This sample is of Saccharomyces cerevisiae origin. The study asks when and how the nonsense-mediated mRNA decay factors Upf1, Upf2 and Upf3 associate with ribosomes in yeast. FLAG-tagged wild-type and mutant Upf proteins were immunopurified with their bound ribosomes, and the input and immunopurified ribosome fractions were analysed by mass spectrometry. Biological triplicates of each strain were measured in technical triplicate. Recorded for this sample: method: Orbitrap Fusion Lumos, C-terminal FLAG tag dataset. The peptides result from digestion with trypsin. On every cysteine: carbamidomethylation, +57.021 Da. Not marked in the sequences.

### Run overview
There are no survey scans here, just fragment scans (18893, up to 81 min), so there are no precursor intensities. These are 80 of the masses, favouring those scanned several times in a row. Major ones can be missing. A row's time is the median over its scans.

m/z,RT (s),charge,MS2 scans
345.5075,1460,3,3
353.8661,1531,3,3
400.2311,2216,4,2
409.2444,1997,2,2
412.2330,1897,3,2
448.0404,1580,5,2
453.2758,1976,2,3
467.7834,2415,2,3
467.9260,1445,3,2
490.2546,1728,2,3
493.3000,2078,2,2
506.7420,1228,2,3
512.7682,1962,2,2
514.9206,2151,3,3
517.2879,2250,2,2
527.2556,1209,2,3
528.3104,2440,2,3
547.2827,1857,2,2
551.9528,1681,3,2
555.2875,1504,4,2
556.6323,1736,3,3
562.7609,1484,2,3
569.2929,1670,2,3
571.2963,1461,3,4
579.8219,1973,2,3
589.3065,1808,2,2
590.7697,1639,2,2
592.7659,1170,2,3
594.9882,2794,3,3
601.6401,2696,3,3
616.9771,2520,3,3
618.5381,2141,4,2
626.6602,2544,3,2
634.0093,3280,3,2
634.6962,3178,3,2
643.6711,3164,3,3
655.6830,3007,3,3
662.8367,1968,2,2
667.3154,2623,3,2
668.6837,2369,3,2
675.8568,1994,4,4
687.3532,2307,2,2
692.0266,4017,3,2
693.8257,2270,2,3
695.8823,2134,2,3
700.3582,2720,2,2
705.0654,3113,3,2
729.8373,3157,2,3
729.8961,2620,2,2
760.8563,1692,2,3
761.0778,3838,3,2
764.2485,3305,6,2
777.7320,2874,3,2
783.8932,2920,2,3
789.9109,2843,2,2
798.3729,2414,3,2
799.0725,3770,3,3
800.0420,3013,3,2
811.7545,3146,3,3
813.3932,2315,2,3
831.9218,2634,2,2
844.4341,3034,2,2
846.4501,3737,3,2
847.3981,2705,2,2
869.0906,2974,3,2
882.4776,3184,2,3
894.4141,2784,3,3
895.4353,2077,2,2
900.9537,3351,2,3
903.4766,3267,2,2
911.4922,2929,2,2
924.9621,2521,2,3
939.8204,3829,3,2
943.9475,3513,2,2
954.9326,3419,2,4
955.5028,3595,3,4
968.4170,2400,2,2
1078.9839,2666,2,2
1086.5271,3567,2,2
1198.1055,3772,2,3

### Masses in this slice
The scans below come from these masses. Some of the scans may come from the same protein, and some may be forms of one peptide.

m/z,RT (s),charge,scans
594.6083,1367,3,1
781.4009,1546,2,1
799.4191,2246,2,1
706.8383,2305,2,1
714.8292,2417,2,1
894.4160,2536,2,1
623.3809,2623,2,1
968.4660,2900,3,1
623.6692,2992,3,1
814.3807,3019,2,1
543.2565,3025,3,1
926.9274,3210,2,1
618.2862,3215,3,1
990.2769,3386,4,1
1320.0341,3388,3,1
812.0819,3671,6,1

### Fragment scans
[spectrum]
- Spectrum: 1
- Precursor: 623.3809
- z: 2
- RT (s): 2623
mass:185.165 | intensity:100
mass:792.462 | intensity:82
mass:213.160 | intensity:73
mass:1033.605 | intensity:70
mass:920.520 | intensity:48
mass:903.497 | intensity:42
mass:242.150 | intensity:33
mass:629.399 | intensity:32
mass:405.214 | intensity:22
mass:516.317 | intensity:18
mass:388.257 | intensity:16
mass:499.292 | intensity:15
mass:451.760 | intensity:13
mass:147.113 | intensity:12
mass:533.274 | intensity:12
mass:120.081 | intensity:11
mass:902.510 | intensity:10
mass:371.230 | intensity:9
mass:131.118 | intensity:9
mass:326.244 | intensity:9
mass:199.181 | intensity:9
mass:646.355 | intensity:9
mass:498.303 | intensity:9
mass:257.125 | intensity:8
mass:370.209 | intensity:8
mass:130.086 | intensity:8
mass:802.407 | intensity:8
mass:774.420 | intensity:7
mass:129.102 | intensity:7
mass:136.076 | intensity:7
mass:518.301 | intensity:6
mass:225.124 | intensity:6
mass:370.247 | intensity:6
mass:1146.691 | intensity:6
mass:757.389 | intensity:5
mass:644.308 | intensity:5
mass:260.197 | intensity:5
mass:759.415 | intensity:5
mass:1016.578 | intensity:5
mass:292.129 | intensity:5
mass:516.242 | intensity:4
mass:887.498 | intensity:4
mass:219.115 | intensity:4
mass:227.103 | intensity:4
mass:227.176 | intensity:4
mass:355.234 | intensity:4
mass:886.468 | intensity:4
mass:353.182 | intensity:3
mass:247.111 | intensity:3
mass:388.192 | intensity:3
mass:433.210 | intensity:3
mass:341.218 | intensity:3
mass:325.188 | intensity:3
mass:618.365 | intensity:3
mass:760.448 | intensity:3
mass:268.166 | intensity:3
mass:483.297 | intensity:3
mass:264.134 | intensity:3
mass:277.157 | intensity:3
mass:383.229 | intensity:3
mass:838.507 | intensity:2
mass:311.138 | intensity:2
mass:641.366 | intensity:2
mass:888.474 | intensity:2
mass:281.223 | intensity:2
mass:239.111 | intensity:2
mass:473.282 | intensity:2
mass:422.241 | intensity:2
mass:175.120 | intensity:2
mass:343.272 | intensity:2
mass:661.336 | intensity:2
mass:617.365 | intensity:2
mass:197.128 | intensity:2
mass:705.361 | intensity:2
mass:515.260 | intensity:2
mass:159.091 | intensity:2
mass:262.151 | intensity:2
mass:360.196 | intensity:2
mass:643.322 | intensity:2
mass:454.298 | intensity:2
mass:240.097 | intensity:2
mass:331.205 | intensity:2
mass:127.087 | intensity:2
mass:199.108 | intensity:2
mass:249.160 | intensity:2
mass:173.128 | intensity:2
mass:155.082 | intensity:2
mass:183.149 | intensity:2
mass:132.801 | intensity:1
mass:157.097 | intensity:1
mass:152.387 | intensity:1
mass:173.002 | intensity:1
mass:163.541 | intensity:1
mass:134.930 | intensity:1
Peak identities: y1+ +K = 147.113, y2+ +L = 260.197, y3+ +Q = 388.257, y4+ +Q = 516.317, y5+ +L = 629.399, y6+ +Y = 792.462, y7+ +Q = 920.520, y8+ +I = 1033.605, y9+ +I = 1146.691, b2+ +VI = 213.160, b3+ +I = 326.244, b4+ +Q = 454.298, b5+ +Y = 617.365, y1-H2O+ = 129.102, y1-NH3+ = 130.086, y3-H2O+ = 370.247, y3-NH3+ = 371.230, y4-H2O+ = 498.303, y4-NH3+ = 499.292, y7-NH3+ = 903.497, y8-NH3+ = 1016.578, a2+ = 185.165, int II-CO = 199.181, int II = 227.176, int IQ = 242.150, int YL-CO = 249.160, int QQ = 257.125, int QY-CO = 264.134, int YL = 277.157, int QY = 292.129, int IIQ = 355.234, int LQQ = 370.209, int IQY = 405.214, int IIQY = 518.301, int QYLQ = 533.274, imm(Y) = 136.076
Rank 1: VIIQYLQQLK
Probability: 0.99

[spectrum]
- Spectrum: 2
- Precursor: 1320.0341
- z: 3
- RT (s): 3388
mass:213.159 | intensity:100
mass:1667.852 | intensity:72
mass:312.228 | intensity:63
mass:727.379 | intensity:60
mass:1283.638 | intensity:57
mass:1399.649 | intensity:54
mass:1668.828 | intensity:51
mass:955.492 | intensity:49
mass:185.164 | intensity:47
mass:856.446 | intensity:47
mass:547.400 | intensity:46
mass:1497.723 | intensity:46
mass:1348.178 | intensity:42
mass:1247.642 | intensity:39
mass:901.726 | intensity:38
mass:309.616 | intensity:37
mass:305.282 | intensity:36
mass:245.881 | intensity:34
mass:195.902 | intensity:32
Peak identities: y6+ = 727.379, y8+ +VE = 955.492, y11+ +NDV = 1283.638, y13+ +VD = 1497.723, y15+ +GI = 1667.852, b2+ +VL = 213.159, b3+ +V = 312.228, a2+ = 185.164
Rank 1: VLVVGAGGLGCPALPYLAGAGVGQIGIVDNDVVETSNLHR
Probability: 0.60

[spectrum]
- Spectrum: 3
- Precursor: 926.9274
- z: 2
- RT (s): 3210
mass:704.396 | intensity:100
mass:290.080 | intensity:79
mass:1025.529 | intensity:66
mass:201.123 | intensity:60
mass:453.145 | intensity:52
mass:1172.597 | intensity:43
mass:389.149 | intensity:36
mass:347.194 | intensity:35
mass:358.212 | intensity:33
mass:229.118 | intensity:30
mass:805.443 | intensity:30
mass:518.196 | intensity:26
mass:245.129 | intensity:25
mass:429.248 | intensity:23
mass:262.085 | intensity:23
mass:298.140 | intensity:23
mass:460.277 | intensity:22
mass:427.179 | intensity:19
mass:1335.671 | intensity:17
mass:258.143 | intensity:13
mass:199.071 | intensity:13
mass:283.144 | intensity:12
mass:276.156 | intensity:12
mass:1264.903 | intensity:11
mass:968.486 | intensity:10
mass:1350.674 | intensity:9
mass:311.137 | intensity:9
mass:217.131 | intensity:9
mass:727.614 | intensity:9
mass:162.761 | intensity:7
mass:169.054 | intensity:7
Peak identities: y2+ +EK = 276.156, y3+ +A = 347.194, y4+ +L = 460.277, y6+ +PF = 704.396, y7+ +T = 805.443, y9+ +GY = 1025.529, y10+ +F = 1172.597, y11+ +Y = 1335.671, b2+ +DI = 229.118, b3+ +C = 389.149, b4+ +E = 518.196, y2-H2O+ = 258.143, a2+ = 201.123, int PF-CO = 217.131, int PF = 245.129, int CE-CO = 262.085, int YF-CO = 283.144, int CE = 290.080, int YF = 311.137, int PFL = 358.212, int PFLA = 429.248, int CEY = 453.145
Rank 1: DICEYFGYTPFLAEK
Probability: 0.99

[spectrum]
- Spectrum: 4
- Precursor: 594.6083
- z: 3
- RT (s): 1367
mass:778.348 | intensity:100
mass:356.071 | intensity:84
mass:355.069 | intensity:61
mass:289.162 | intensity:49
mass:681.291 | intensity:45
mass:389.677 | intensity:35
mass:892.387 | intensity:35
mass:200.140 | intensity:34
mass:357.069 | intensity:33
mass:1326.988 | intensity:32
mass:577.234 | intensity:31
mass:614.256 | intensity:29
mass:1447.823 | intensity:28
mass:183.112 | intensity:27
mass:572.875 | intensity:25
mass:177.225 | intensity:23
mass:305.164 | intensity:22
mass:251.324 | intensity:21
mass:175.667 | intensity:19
Peak identities: y2+ +NR = 289.162, y5+ +NYD = 681.291, y6+ +P = 778.348, y6++ = 389.677, y7+ +N = 892.387, a2+ = 200.140
Rank 1: QVEEEFKNPNYDNR
Probability: 0.90

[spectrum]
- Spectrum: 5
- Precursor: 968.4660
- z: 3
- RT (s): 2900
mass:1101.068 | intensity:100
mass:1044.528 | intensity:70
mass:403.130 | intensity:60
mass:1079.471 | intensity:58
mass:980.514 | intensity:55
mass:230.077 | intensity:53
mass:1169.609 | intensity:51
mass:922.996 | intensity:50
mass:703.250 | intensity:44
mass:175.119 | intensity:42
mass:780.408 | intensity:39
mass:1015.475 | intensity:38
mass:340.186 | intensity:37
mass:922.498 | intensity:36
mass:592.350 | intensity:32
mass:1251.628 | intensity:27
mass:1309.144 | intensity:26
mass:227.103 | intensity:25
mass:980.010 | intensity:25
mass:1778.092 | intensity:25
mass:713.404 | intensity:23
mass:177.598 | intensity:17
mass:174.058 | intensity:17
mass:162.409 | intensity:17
Peak identities: y1+ +R = 175.119, y10++ = 592.350, y12++ +LE = 713.404, y16++ = 922.498, y17++ +D = 980.010, y18++ +E = 1044.528, y19++ +L = 1101.068, y20++ +H = 1169.609, b1+ +(ac)-M = 174.058, b3+ +ND = 403.130, b5+ +YH = 703.250, int ND = 230.077, y16++ isotope = 922.996, y17++ isotope = 980.514
Rank 1: (ac)-MNDYHLEDTTSELEALRLENAQLR
Probability: 0.90

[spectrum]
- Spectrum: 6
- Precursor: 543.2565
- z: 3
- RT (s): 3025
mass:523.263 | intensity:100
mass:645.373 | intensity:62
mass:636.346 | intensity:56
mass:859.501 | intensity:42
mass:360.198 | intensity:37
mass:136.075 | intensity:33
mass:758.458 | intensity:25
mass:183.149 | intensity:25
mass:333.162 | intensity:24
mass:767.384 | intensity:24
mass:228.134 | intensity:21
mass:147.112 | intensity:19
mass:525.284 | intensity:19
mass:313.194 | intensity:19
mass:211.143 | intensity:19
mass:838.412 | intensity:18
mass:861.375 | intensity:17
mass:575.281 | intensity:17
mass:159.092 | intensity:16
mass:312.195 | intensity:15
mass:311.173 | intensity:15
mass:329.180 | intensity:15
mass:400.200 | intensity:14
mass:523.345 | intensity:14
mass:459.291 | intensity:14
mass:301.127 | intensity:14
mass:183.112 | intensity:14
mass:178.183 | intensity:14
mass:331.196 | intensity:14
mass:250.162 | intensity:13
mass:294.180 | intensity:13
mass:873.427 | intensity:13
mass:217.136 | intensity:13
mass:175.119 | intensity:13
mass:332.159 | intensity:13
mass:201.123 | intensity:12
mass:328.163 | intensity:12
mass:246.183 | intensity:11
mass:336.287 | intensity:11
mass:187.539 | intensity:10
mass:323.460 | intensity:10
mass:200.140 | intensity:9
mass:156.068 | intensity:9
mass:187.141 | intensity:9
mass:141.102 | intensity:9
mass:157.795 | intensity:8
Peak identities: y1+ +R = 175.119, y3+ +AN = 360.198, y4+ +Y = 523.263, y5+ +I = 636.346, y6+ +M = 767.384, y7+ +A = 838.412, b7+ = 861.375, imm(Y) = 136.075, imm(W) = 159.092
Rank 1: WEEPFTAMIYANR
Probability: 0.99

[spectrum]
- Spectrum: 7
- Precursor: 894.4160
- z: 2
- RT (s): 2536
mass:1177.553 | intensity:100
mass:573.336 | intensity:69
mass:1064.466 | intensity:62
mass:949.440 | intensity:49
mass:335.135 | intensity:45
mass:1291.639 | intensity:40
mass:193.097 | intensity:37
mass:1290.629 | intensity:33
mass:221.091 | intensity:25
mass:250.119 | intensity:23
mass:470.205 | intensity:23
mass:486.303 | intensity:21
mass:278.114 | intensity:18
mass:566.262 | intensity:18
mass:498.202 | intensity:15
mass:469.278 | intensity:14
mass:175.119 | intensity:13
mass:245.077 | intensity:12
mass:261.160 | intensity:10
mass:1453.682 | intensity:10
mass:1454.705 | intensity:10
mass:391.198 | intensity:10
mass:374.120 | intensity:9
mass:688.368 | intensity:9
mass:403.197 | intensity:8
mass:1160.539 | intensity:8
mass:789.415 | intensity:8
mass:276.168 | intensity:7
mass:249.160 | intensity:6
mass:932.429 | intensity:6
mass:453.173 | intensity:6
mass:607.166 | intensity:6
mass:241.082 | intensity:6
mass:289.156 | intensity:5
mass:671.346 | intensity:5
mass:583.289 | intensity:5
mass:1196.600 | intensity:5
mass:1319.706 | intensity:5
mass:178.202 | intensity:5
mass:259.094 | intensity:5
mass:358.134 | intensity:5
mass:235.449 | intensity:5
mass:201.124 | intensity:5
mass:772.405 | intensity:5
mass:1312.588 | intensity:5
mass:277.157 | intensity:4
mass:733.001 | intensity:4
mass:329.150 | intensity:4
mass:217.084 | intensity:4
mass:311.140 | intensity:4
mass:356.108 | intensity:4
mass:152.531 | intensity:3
Peak identities: y1+ +R = 175.119, y2+ +T = 276.168, y4+ +PL = 486.303, y5+ +S = 573.336, y6+ +D = 688.368, y7+ +T = 789.415, y8+ +C = 949.440, y9+ +D = 1064.466, y10+ +L = 1177.553, y11+ +I = 1290.629, y12+ +Y = 1453.682, b2+ +GY = 221.091, b3+ +N = 335.135, b4+ +Y = 498.202, y4-NH3+ = 469.278, y6-NH3+ = 671.346, y8-NH3+ = 932.429, y10-NH3+ = 1160.539, a2+ = 193.097, a4+ = 470.205, int TD = 217.084, int YI-CO = 249.160, int YN-CO = 250.119, int YI = 277.157, int YN = 278.114, int NYI = 391.198, y11+ isotope = 1291.639
Rank 1: GYNYILDCTDSPLTR
Probability: 0.99

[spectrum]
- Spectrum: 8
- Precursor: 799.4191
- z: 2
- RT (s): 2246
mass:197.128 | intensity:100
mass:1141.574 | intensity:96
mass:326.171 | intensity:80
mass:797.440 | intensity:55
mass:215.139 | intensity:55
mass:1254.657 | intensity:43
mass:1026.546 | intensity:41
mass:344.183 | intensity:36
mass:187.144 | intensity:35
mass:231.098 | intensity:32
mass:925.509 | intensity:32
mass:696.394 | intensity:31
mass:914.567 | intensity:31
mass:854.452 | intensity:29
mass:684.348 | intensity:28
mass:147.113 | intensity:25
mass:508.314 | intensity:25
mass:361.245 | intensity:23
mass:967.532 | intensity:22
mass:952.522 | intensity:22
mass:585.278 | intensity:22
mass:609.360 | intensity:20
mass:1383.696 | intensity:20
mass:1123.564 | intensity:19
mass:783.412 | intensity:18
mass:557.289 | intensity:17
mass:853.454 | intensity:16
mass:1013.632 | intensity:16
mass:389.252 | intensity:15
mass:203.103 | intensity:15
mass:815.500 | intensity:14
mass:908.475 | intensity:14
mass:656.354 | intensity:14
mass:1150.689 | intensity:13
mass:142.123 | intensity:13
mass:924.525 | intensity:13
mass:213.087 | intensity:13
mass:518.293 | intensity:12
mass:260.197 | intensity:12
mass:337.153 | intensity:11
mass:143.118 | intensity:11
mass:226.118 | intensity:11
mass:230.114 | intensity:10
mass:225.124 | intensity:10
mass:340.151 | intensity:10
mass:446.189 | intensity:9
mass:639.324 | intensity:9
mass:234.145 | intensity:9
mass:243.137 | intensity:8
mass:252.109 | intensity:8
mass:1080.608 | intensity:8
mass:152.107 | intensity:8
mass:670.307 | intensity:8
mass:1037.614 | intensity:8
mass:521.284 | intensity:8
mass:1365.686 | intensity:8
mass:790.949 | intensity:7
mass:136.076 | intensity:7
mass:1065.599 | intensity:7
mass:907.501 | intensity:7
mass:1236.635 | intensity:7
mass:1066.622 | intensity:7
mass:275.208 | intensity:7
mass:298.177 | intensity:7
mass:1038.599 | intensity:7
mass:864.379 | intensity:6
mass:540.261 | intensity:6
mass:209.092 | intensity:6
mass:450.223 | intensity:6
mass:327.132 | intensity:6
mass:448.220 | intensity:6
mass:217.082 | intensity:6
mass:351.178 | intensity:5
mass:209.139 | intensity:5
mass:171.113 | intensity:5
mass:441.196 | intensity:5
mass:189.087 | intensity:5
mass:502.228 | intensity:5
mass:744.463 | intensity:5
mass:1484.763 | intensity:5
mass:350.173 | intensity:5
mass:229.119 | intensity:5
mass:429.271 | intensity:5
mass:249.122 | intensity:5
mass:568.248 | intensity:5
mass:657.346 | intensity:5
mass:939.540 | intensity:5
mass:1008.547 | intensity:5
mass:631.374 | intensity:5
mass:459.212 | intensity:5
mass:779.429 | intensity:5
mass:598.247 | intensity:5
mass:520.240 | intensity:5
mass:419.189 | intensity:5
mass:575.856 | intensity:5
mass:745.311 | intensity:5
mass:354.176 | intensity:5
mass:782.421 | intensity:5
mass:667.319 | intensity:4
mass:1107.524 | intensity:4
Peak identities: y1+ +K = 147.113, y2+ +L = 260.197, y3+ +T = 361.245, y4+ +F = 508.314, y5+ +T = 609.360, y6+ +S = 696.394, y7+ +T = 797.440, y8+ +Q = 925.509, y9+ +T = 1026.546, y10+ +D = 1141.574, y11+ +I = 1254.657, y12+ +E = 1383.696, y13+ +T = 1484.763, b2+ +LT = 215.139, b3+ +E = 344.183, y7-H2O+ = 779.429, y8-NH3+ = 908.475, y9-H2O+ = 1008.547, y10-H2O+ = 1123.564, y11-H2O+ = 1236.635, y12-H2O+ = 1365.686, b2-H2O+ = 197.128, b3-H2O+ = 326.171, a2+ = 187.144, int TS = 189.087, int TE-CO = 203.103, int TE-H2O = 213.087, int DT = 217.082, int ID = 229.119, int TQ = 230.114, int TE = 231.098, int TF = 249.122, int TFT = 350.173, int DTQT = 446.189, int TEID = 459.212
Rank 1: LTEIDTQTSTFTLK
Probability: 0.99
Apparently also in the isolation window: YGLNHVVALIENKK, charge 2, m/z 799.46; its peaks: y2+ = 275.208, y3+ = 389.252, b4+ = 448.220, y4+ = 518.293, b5+ = 585.278, y5+ = 631.374, b6+ = 684.348, y6+ = 744.463, b7+ = 783.412, y7+ = 815.500, b8+ = 854.452, y8+ = 914.567, b9+ = 967.532, y9+ = 1013.632, y10+ = 1150.689

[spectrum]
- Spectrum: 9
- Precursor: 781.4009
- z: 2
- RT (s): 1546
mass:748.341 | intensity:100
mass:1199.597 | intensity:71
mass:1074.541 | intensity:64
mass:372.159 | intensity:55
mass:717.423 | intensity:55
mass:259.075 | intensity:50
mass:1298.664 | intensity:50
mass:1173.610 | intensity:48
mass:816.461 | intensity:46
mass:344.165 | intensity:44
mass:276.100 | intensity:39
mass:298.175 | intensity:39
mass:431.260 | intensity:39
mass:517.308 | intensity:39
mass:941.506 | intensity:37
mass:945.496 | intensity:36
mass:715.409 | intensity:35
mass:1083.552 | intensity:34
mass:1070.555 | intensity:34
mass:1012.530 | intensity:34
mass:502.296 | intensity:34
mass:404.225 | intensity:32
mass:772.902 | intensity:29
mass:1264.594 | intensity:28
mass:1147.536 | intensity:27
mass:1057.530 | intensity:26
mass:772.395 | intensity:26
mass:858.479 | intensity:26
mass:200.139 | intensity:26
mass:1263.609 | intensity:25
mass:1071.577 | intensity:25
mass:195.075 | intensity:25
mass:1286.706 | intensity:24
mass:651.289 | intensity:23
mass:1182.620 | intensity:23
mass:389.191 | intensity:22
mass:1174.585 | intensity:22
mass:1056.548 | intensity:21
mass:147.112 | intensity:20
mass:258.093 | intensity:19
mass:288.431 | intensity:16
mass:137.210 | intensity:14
Peak identities: y1+ +K = 147.112, y4+ +GQV = 431.260, y5+ +A = 502.296, y8+ +GGV = 715.409, y9+ +T = 816.461, y10+ +E = 945.496, y11+ +E = 1074.541, y12+ +V = 1173.610, y13+ +I = 1286.706, b2+ +QM(ox) = 276.100, b3+ +I = 389.191, y11-H2O+ = 1056.548, y11-NH3+ = 1057.530, b2-H2O+ = 258.093, b2-NH3+ = 259.075, b3-NH3+ = 372.159, precursor-H2O++ = 772.395, precursor-H2O++ isotope = 772.902
Rank 1: QM(ox)IVEETGGVAGQVK
Probability: 0.99

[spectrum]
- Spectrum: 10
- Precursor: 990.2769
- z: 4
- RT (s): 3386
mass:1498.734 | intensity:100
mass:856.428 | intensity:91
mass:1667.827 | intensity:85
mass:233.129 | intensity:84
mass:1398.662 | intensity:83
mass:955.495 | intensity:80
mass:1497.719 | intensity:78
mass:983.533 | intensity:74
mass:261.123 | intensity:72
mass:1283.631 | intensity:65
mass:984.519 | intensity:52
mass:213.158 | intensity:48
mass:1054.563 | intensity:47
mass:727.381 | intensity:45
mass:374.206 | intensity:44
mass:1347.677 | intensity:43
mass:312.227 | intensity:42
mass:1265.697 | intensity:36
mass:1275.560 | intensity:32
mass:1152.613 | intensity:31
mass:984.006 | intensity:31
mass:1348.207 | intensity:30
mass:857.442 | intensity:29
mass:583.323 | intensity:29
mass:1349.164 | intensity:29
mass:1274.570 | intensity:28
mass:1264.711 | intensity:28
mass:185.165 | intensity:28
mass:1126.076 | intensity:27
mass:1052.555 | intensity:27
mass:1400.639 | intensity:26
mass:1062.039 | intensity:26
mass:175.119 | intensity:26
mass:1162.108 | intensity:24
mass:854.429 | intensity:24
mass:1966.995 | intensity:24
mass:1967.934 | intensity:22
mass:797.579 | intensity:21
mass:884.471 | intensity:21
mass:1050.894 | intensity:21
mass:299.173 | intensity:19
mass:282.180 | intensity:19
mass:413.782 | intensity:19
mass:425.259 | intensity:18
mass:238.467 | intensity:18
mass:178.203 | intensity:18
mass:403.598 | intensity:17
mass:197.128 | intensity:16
Peak identities: y1+ +R = 175.119, y3+ +LH = 425.259, y6+ +TSN = 727.381, y7+ +E = 856.428, y8+ +V = 955.495, y9+ +V = 1054.563, y11+ +ND = 1283.631, y12+ +D = 1398.662, y13+ +V = 1497.719, y15+ +GI = 1667.827, y26++ = 1347.677, b2+ +VL = 213.158, b3+ +V = 312.227, b11+ = 983.533, b14+ +PAL = 1264.711, y20-H2O++ = 1052.555, a2+ = 185.165, int PY-CO = 233.129, int PY = 261.123, int PAL = 282.180, int GQI = 299.173, int LPY = 374.206, y13+ isotope = 1498.734
Rank 1: VLVVGAGGLGCPALPYLAGAGVGQIGIVDNDVVETSNLHR
Probability: 0.90

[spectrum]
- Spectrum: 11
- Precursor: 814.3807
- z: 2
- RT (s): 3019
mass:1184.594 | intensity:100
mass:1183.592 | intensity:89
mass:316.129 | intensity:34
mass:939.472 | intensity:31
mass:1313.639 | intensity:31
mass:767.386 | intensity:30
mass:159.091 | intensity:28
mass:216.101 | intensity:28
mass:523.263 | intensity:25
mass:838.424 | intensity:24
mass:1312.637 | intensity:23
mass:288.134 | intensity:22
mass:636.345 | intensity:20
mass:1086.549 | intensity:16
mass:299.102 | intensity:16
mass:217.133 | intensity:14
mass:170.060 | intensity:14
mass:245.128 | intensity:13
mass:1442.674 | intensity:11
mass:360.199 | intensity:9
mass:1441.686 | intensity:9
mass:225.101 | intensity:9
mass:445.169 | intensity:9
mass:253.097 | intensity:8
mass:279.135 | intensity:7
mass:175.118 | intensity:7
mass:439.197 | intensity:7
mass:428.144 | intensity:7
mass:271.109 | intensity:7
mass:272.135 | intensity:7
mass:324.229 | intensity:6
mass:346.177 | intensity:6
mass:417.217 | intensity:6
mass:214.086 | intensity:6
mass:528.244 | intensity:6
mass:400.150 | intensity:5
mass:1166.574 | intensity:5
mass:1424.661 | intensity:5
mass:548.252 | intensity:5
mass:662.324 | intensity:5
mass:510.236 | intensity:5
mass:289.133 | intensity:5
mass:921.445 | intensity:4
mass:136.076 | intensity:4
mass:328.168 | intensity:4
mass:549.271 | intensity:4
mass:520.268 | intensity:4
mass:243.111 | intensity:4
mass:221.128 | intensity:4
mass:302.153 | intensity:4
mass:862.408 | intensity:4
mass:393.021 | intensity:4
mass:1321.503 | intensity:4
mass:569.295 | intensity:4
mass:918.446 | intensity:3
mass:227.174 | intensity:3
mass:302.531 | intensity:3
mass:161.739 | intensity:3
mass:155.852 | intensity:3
The same neutral mass as scan 6, at another charge and at about the same time. The peaks in common include scan 6's y1+, y3+, y4+, y5+, y6+ and y7+.
Peak identities: y1+ +R = 175.118, y3+ +AN = 360.199, y4+ +Y = 523.263, y5+ +I = 636.345, y6+ +M = 767.386, y7+ +A = 838.424, y8+ +T = 939.472, y9+ +F = 1086.549, y10+ +P = 1183.592, y11+ +E = 1312.637, y12+ +E = 1441.686, b2+ +WE = 316.129, b3+ +E = 445.169, y2-NH3+ = 272.135, y10-NH3+ = 1166.574, y12-NH3+ = 1424.661, a2+ = 288.134, int PF-CO = 217.133, int PF = 245.128, int PFT-H2O = 328.168, int PFT = 346.177, int TAMI = 417.217, int PFTAM = 548.252, imm(Y) = 136.076, imm(W) = 159.091, y10+ isotope = 1184.594, y11+ isotope = 1313.639
Rank 1: WEEPFTAMIYANR
Probability: 0.99

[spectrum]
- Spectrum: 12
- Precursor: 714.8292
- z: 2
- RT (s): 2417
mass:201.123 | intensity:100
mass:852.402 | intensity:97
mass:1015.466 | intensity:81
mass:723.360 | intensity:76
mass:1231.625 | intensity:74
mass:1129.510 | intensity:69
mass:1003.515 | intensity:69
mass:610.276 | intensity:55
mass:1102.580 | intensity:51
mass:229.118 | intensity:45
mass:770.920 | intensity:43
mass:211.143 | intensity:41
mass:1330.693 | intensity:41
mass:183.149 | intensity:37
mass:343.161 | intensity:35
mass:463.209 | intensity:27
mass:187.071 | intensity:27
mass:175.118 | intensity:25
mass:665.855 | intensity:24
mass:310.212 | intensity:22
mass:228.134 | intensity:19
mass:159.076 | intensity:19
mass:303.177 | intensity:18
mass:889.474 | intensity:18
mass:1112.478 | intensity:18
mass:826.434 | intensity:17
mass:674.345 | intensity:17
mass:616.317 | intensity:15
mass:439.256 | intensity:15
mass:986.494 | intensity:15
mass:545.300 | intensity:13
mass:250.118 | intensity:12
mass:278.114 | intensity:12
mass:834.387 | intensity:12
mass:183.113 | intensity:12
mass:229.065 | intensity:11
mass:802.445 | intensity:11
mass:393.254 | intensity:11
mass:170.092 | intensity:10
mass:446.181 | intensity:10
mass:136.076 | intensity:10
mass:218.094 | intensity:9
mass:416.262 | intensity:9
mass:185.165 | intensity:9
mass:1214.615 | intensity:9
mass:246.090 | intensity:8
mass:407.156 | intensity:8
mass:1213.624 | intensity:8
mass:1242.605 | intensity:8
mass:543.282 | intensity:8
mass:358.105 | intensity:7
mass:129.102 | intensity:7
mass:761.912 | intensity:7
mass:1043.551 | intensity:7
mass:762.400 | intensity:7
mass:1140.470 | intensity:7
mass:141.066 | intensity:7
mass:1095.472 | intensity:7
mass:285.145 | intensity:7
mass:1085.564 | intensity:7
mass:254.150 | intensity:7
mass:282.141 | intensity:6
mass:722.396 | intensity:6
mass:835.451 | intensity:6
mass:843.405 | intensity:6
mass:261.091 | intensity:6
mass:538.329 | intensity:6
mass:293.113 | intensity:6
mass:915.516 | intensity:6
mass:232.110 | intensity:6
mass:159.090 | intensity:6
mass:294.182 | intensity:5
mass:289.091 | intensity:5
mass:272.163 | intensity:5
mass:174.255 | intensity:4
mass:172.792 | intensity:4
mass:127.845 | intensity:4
Peak identities: y1+ +R = 175.118, y3+ +GA = 303.177, y4+ +C = 463.209, y5+ +F = 610.276, y6+ +L = 723.360, y7+ +E = 852.402, y8+ +Y = 1015.466, y9+ +N = 1129.510, y10+ +I = 1242.605, b2+ +GE = 187.071, y4-NH3+ = 446.181, y7-H2O+ = 834.387, y9-NH3+ = 1112.478, b3-H2O+ = 282.141, a2+ = 159.076, a3+ = 272.163, int NYE = 407.156, imm(Y) = 136.076
Rank 1: GEINYELFCGAR
Probability: 0.99

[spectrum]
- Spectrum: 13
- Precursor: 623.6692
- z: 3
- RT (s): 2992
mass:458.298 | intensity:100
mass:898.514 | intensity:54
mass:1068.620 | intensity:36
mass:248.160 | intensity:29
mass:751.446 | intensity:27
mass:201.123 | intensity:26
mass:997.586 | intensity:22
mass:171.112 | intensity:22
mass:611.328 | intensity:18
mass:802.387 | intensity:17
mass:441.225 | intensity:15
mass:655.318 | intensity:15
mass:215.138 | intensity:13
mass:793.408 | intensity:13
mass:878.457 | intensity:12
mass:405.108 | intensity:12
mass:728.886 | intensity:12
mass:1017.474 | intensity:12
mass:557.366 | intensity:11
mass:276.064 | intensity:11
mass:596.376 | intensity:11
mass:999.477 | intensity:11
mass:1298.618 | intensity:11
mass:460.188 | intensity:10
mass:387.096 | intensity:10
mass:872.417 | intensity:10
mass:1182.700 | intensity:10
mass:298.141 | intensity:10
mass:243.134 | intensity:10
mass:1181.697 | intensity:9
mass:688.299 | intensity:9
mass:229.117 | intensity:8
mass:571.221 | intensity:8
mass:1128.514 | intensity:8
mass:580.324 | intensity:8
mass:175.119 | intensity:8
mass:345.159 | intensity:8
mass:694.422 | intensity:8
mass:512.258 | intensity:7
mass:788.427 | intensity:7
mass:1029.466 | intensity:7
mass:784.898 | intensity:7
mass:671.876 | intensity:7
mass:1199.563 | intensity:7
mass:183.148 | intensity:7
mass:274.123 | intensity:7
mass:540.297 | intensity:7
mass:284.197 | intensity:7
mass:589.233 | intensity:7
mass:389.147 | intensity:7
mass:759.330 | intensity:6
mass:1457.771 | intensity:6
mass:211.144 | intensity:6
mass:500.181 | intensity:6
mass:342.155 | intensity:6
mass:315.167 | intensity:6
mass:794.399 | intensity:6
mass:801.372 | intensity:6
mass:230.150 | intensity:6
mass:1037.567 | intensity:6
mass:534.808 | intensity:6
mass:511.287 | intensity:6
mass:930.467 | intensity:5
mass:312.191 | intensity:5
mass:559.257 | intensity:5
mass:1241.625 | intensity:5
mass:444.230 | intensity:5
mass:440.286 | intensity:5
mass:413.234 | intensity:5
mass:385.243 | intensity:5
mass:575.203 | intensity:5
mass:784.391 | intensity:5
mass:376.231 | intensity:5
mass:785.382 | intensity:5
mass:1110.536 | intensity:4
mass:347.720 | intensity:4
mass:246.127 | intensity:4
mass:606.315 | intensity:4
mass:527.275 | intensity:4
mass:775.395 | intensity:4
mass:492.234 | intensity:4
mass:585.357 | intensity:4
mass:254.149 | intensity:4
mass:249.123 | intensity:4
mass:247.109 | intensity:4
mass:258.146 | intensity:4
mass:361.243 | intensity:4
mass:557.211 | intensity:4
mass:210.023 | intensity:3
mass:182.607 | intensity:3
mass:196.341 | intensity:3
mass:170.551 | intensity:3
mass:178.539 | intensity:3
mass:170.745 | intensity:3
Peak identities: y2+ +TK = 248.160, y3+ +I = 361.243, y4+ +P = 458.298, y5+ +V = 557.366, y6+ +H = 694.422, y6++ = 347.720, y7+ +G = 751.446, y7++ = 376.231, y8+ +F = 898.514, y9+ +V = 997.586, y10+ +A = 1068.620, y10++ = 534.808, y11+ +L = 1181.697, y13++ +DC = 728.886, y14++ +E = 793.408, y16++ +GL = 878.457, b2+ +LG = 171.112, b3+ +L = 284.197, b4+ +E = 413.234, b6+ +DC = 688.299, b7+ +L = 801.372, b8+ +A = 872.417, y2-H2O+ = 230.150, y4-H2O+ = 440.286, y14-H2O++ = 784.391, y14-NH3++ = 784.898, a4+ = 385.243, int PI-CO = 183.148, int PI = 211.144, int IT = 215.138, int LE = 243.134, int CL-CO = 246.127, int CL = 274.123, int DC = 276.064, int PIT = 312.191, int FGH = 342.155, int CLA = 345.159, int EDC-H2O = 387.096, int DCL = 389.147, int EDC = 405.108, int VFGH = 441.225, int CLAV = 444.230, int DCLA = 460.188, y11+ isotope = 1182.700
Rank 1: LGLEDCLAVFGHVPITK
Probability: 0.99

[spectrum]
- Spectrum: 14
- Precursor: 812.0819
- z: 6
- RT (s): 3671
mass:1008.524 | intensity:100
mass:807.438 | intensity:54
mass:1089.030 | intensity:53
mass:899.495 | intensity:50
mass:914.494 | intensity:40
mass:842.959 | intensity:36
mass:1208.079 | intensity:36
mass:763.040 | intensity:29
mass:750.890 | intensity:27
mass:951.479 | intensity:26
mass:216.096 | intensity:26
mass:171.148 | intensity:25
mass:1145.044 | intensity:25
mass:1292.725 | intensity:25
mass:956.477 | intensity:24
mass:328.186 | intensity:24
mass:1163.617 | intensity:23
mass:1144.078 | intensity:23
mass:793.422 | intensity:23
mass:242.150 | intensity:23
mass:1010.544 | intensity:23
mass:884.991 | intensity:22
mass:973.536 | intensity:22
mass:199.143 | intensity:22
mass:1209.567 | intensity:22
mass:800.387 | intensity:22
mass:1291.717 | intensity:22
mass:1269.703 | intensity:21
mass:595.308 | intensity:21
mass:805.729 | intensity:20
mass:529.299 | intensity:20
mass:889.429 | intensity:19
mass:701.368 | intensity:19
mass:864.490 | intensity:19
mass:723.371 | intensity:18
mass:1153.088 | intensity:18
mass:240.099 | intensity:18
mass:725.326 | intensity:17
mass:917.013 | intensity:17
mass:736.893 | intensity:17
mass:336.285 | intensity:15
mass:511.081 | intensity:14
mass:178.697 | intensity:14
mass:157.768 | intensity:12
Peak identities: no ion series assigned
Rank 1: none found

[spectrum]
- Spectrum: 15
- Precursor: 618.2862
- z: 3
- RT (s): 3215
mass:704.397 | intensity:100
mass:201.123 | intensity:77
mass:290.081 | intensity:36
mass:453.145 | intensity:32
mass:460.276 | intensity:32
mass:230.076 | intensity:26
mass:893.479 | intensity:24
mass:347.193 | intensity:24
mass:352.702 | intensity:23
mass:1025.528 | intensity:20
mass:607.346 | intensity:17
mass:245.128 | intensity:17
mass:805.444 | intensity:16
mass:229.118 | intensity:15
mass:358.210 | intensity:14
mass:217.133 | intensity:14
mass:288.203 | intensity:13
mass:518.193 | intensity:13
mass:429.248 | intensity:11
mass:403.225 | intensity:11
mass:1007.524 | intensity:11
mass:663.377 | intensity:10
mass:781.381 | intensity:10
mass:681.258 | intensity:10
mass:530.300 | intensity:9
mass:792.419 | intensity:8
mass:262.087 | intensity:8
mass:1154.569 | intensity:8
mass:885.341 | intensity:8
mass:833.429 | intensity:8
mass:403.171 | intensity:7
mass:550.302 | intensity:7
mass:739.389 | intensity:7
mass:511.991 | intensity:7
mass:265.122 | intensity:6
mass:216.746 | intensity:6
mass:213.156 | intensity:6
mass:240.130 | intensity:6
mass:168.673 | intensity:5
The same neutral mass as scan 3, at another charge and at about the same time. Shared peaks include scan 3's b2+, b4+, y3+, y4+, y6+, y7+ and y9+.
Peak identities: y3+ +AEK = 347.193, y4+ +L = 460.276, y5+ +F = 607.346, y6+ +P = 704.397, y6++ = 352.702, y7+ +T = 805.444, y7++ = 403.225, y9+ +GY = 1025.528, b2+ +DI = 229.118, b4+ +CE = 518.193, b5+ +Y = 681.258, b7+ +FG = 885.341, y9-H2O+ = 1007.524, a2+ = 201.123, int PF-CO = 217.133, int PF = 245.128, int CE-CO = 262.087, int CE = 290.081, int PFL = 358.210, int PFLA = 429.248, int CEY = 453.145
Rank 1: DICEYFGYTPFLAEK
Probability: 0.99

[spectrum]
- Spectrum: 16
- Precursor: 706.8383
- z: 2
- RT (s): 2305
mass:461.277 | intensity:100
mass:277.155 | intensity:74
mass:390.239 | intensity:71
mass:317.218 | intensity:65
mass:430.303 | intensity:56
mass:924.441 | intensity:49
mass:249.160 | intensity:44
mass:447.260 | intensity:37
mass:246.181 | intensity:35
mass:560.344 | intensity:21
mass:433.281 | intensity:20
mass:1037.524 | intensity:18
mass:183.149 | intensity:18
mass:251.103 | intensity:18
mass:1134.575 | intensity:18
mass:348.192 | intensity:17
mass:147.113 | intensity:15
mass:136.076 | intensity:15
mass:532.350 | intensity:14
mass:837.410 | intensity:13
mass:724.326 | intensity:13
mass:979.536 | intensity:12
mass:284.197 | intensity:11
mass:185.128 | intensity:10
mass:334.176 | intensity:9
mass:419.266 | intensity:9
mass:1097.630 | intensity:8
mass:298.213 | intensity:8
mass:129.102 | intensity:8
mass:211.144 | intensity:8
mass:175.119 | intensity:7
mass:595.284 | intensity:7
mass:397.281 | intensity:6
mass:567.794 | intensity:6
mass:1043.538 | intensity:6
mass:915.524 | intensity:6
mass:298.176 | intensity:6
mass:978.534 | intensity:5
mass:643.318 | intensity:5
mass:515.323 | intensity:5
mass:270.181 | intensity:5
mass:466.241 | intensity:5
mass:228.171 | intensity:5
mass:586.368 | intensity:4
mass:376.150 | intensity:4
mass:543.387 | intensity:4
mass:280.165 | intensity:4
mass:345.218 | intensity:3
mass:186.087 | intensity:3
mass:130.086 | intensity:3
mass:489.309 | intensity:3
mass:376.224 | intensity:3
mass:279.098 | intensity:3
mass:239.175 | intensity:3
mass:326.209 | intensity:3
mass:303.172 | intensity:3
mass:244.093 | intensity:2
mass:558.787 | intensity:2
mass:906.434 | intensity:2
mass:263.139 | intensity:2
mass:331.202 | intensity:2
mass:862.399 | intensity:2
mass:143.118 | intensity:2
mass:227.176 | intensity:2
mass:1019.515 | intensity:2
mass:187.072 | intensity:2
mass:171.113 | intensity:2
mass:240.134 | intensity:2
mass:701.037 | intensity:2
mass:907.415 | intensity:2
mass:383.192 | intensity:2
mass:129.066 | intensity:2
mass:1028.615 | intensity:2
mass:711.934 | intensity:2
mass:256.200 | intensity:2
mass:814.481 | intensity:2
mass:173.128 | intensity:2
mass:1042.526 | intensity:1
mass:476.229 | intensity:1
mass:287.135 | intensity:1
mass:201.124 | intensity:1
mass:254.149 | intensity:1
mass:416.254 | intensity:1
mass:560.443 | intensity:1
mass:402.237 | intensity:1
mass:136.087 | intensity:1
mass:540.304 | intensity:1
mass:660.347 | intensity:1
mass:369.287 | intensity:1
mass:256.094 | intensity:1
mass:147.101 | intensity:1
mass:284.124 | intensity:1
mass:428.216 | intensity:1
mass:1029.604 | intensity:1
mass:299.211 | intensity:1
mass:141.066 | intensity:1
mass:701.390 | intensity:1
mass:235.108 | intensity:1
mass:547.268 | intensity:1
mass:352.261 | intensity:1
Peak identities: y1+ +R = 175.119, y3+ +YQ = 466.241, y4+ +E = 595.284, y5+ +E = 724.326, y6+ +L = 837.410, y7+ +S = 924.441, y8+ +L = 1037.524, y9+ +P = 1134.575, y9++ = 567.794, b2+ +DY = 279.098, b3+ +P = 376.150, y7-H2O+ = 906.434, y7-NH3+ = 907.415, y8-H2O+ = 1019.515, y9-H2O++ = 558.787, a2+ = 251.103, imm(Y) = 136.076
Rank 1: DYPLSLEEYQR
Probability: 0.99

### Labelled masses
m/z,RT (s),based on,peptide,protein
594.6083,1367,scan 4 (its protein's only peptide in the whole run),QVEEEFKNPNYDNR,GIS4 (rests on one peptide)
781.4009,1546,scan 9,QM(ox)IVEETGGVAGQVK,UBA4
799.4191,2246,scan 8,LTEIDTQTSTFTLK,YDR476C
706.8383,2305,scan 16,DYPLSLEEYQR,UBA4
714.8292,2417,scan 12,GEINYELFCGAR,UBA4
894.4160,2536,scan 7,GYNYILDCTDSPLTR,UBA4
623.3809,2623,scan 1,VIIQYLQQLK,DPM1
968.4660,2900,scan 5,(ac)-MNDYHLEDTTSELEALRLENAQLR,UBA4
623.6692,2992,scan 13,LGLEDCLAVFGHVPITK,YDR476C
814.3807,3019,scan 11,WEEPFTAMIYANR,OPI3
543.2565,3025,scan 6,WEEPFTAMIYANR,OPI3
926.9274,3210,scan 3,DICEYFGYTPFLAEK,NOP2
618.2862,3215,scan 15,DICEYFGYTPFLAEK,NOP2
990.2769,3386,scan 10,VLVVGAGGLGCPALPYLAGAGVGQIGIVDNDVVETSNLHR,UBA4
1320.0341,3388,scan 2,VLVVGAGGLGCPALPYLAGAGVGQIGIVDNDVVETSNLHR (uncertain),"UBA4, if the peptide is right"
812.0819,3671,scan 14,unknown,-

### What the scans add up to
- Scans 5, 7, 9, 10, 12 and 16: 6 peptides of Adenylyltransferase and sulfurtransferase UBA4 (UBA4, P38820). These scans cover residues 1-24, 36-46, 50-64, 70-109, 157-171 and 303-314 of its 440 residues. Scan 2 may belong here too.
- Scans 8 and 13: 2 peptides of Uncharacterized protein YDR476C (YDR476C, Q03362). These scans cover residues 15-31 and 38-51 of its 224 residues.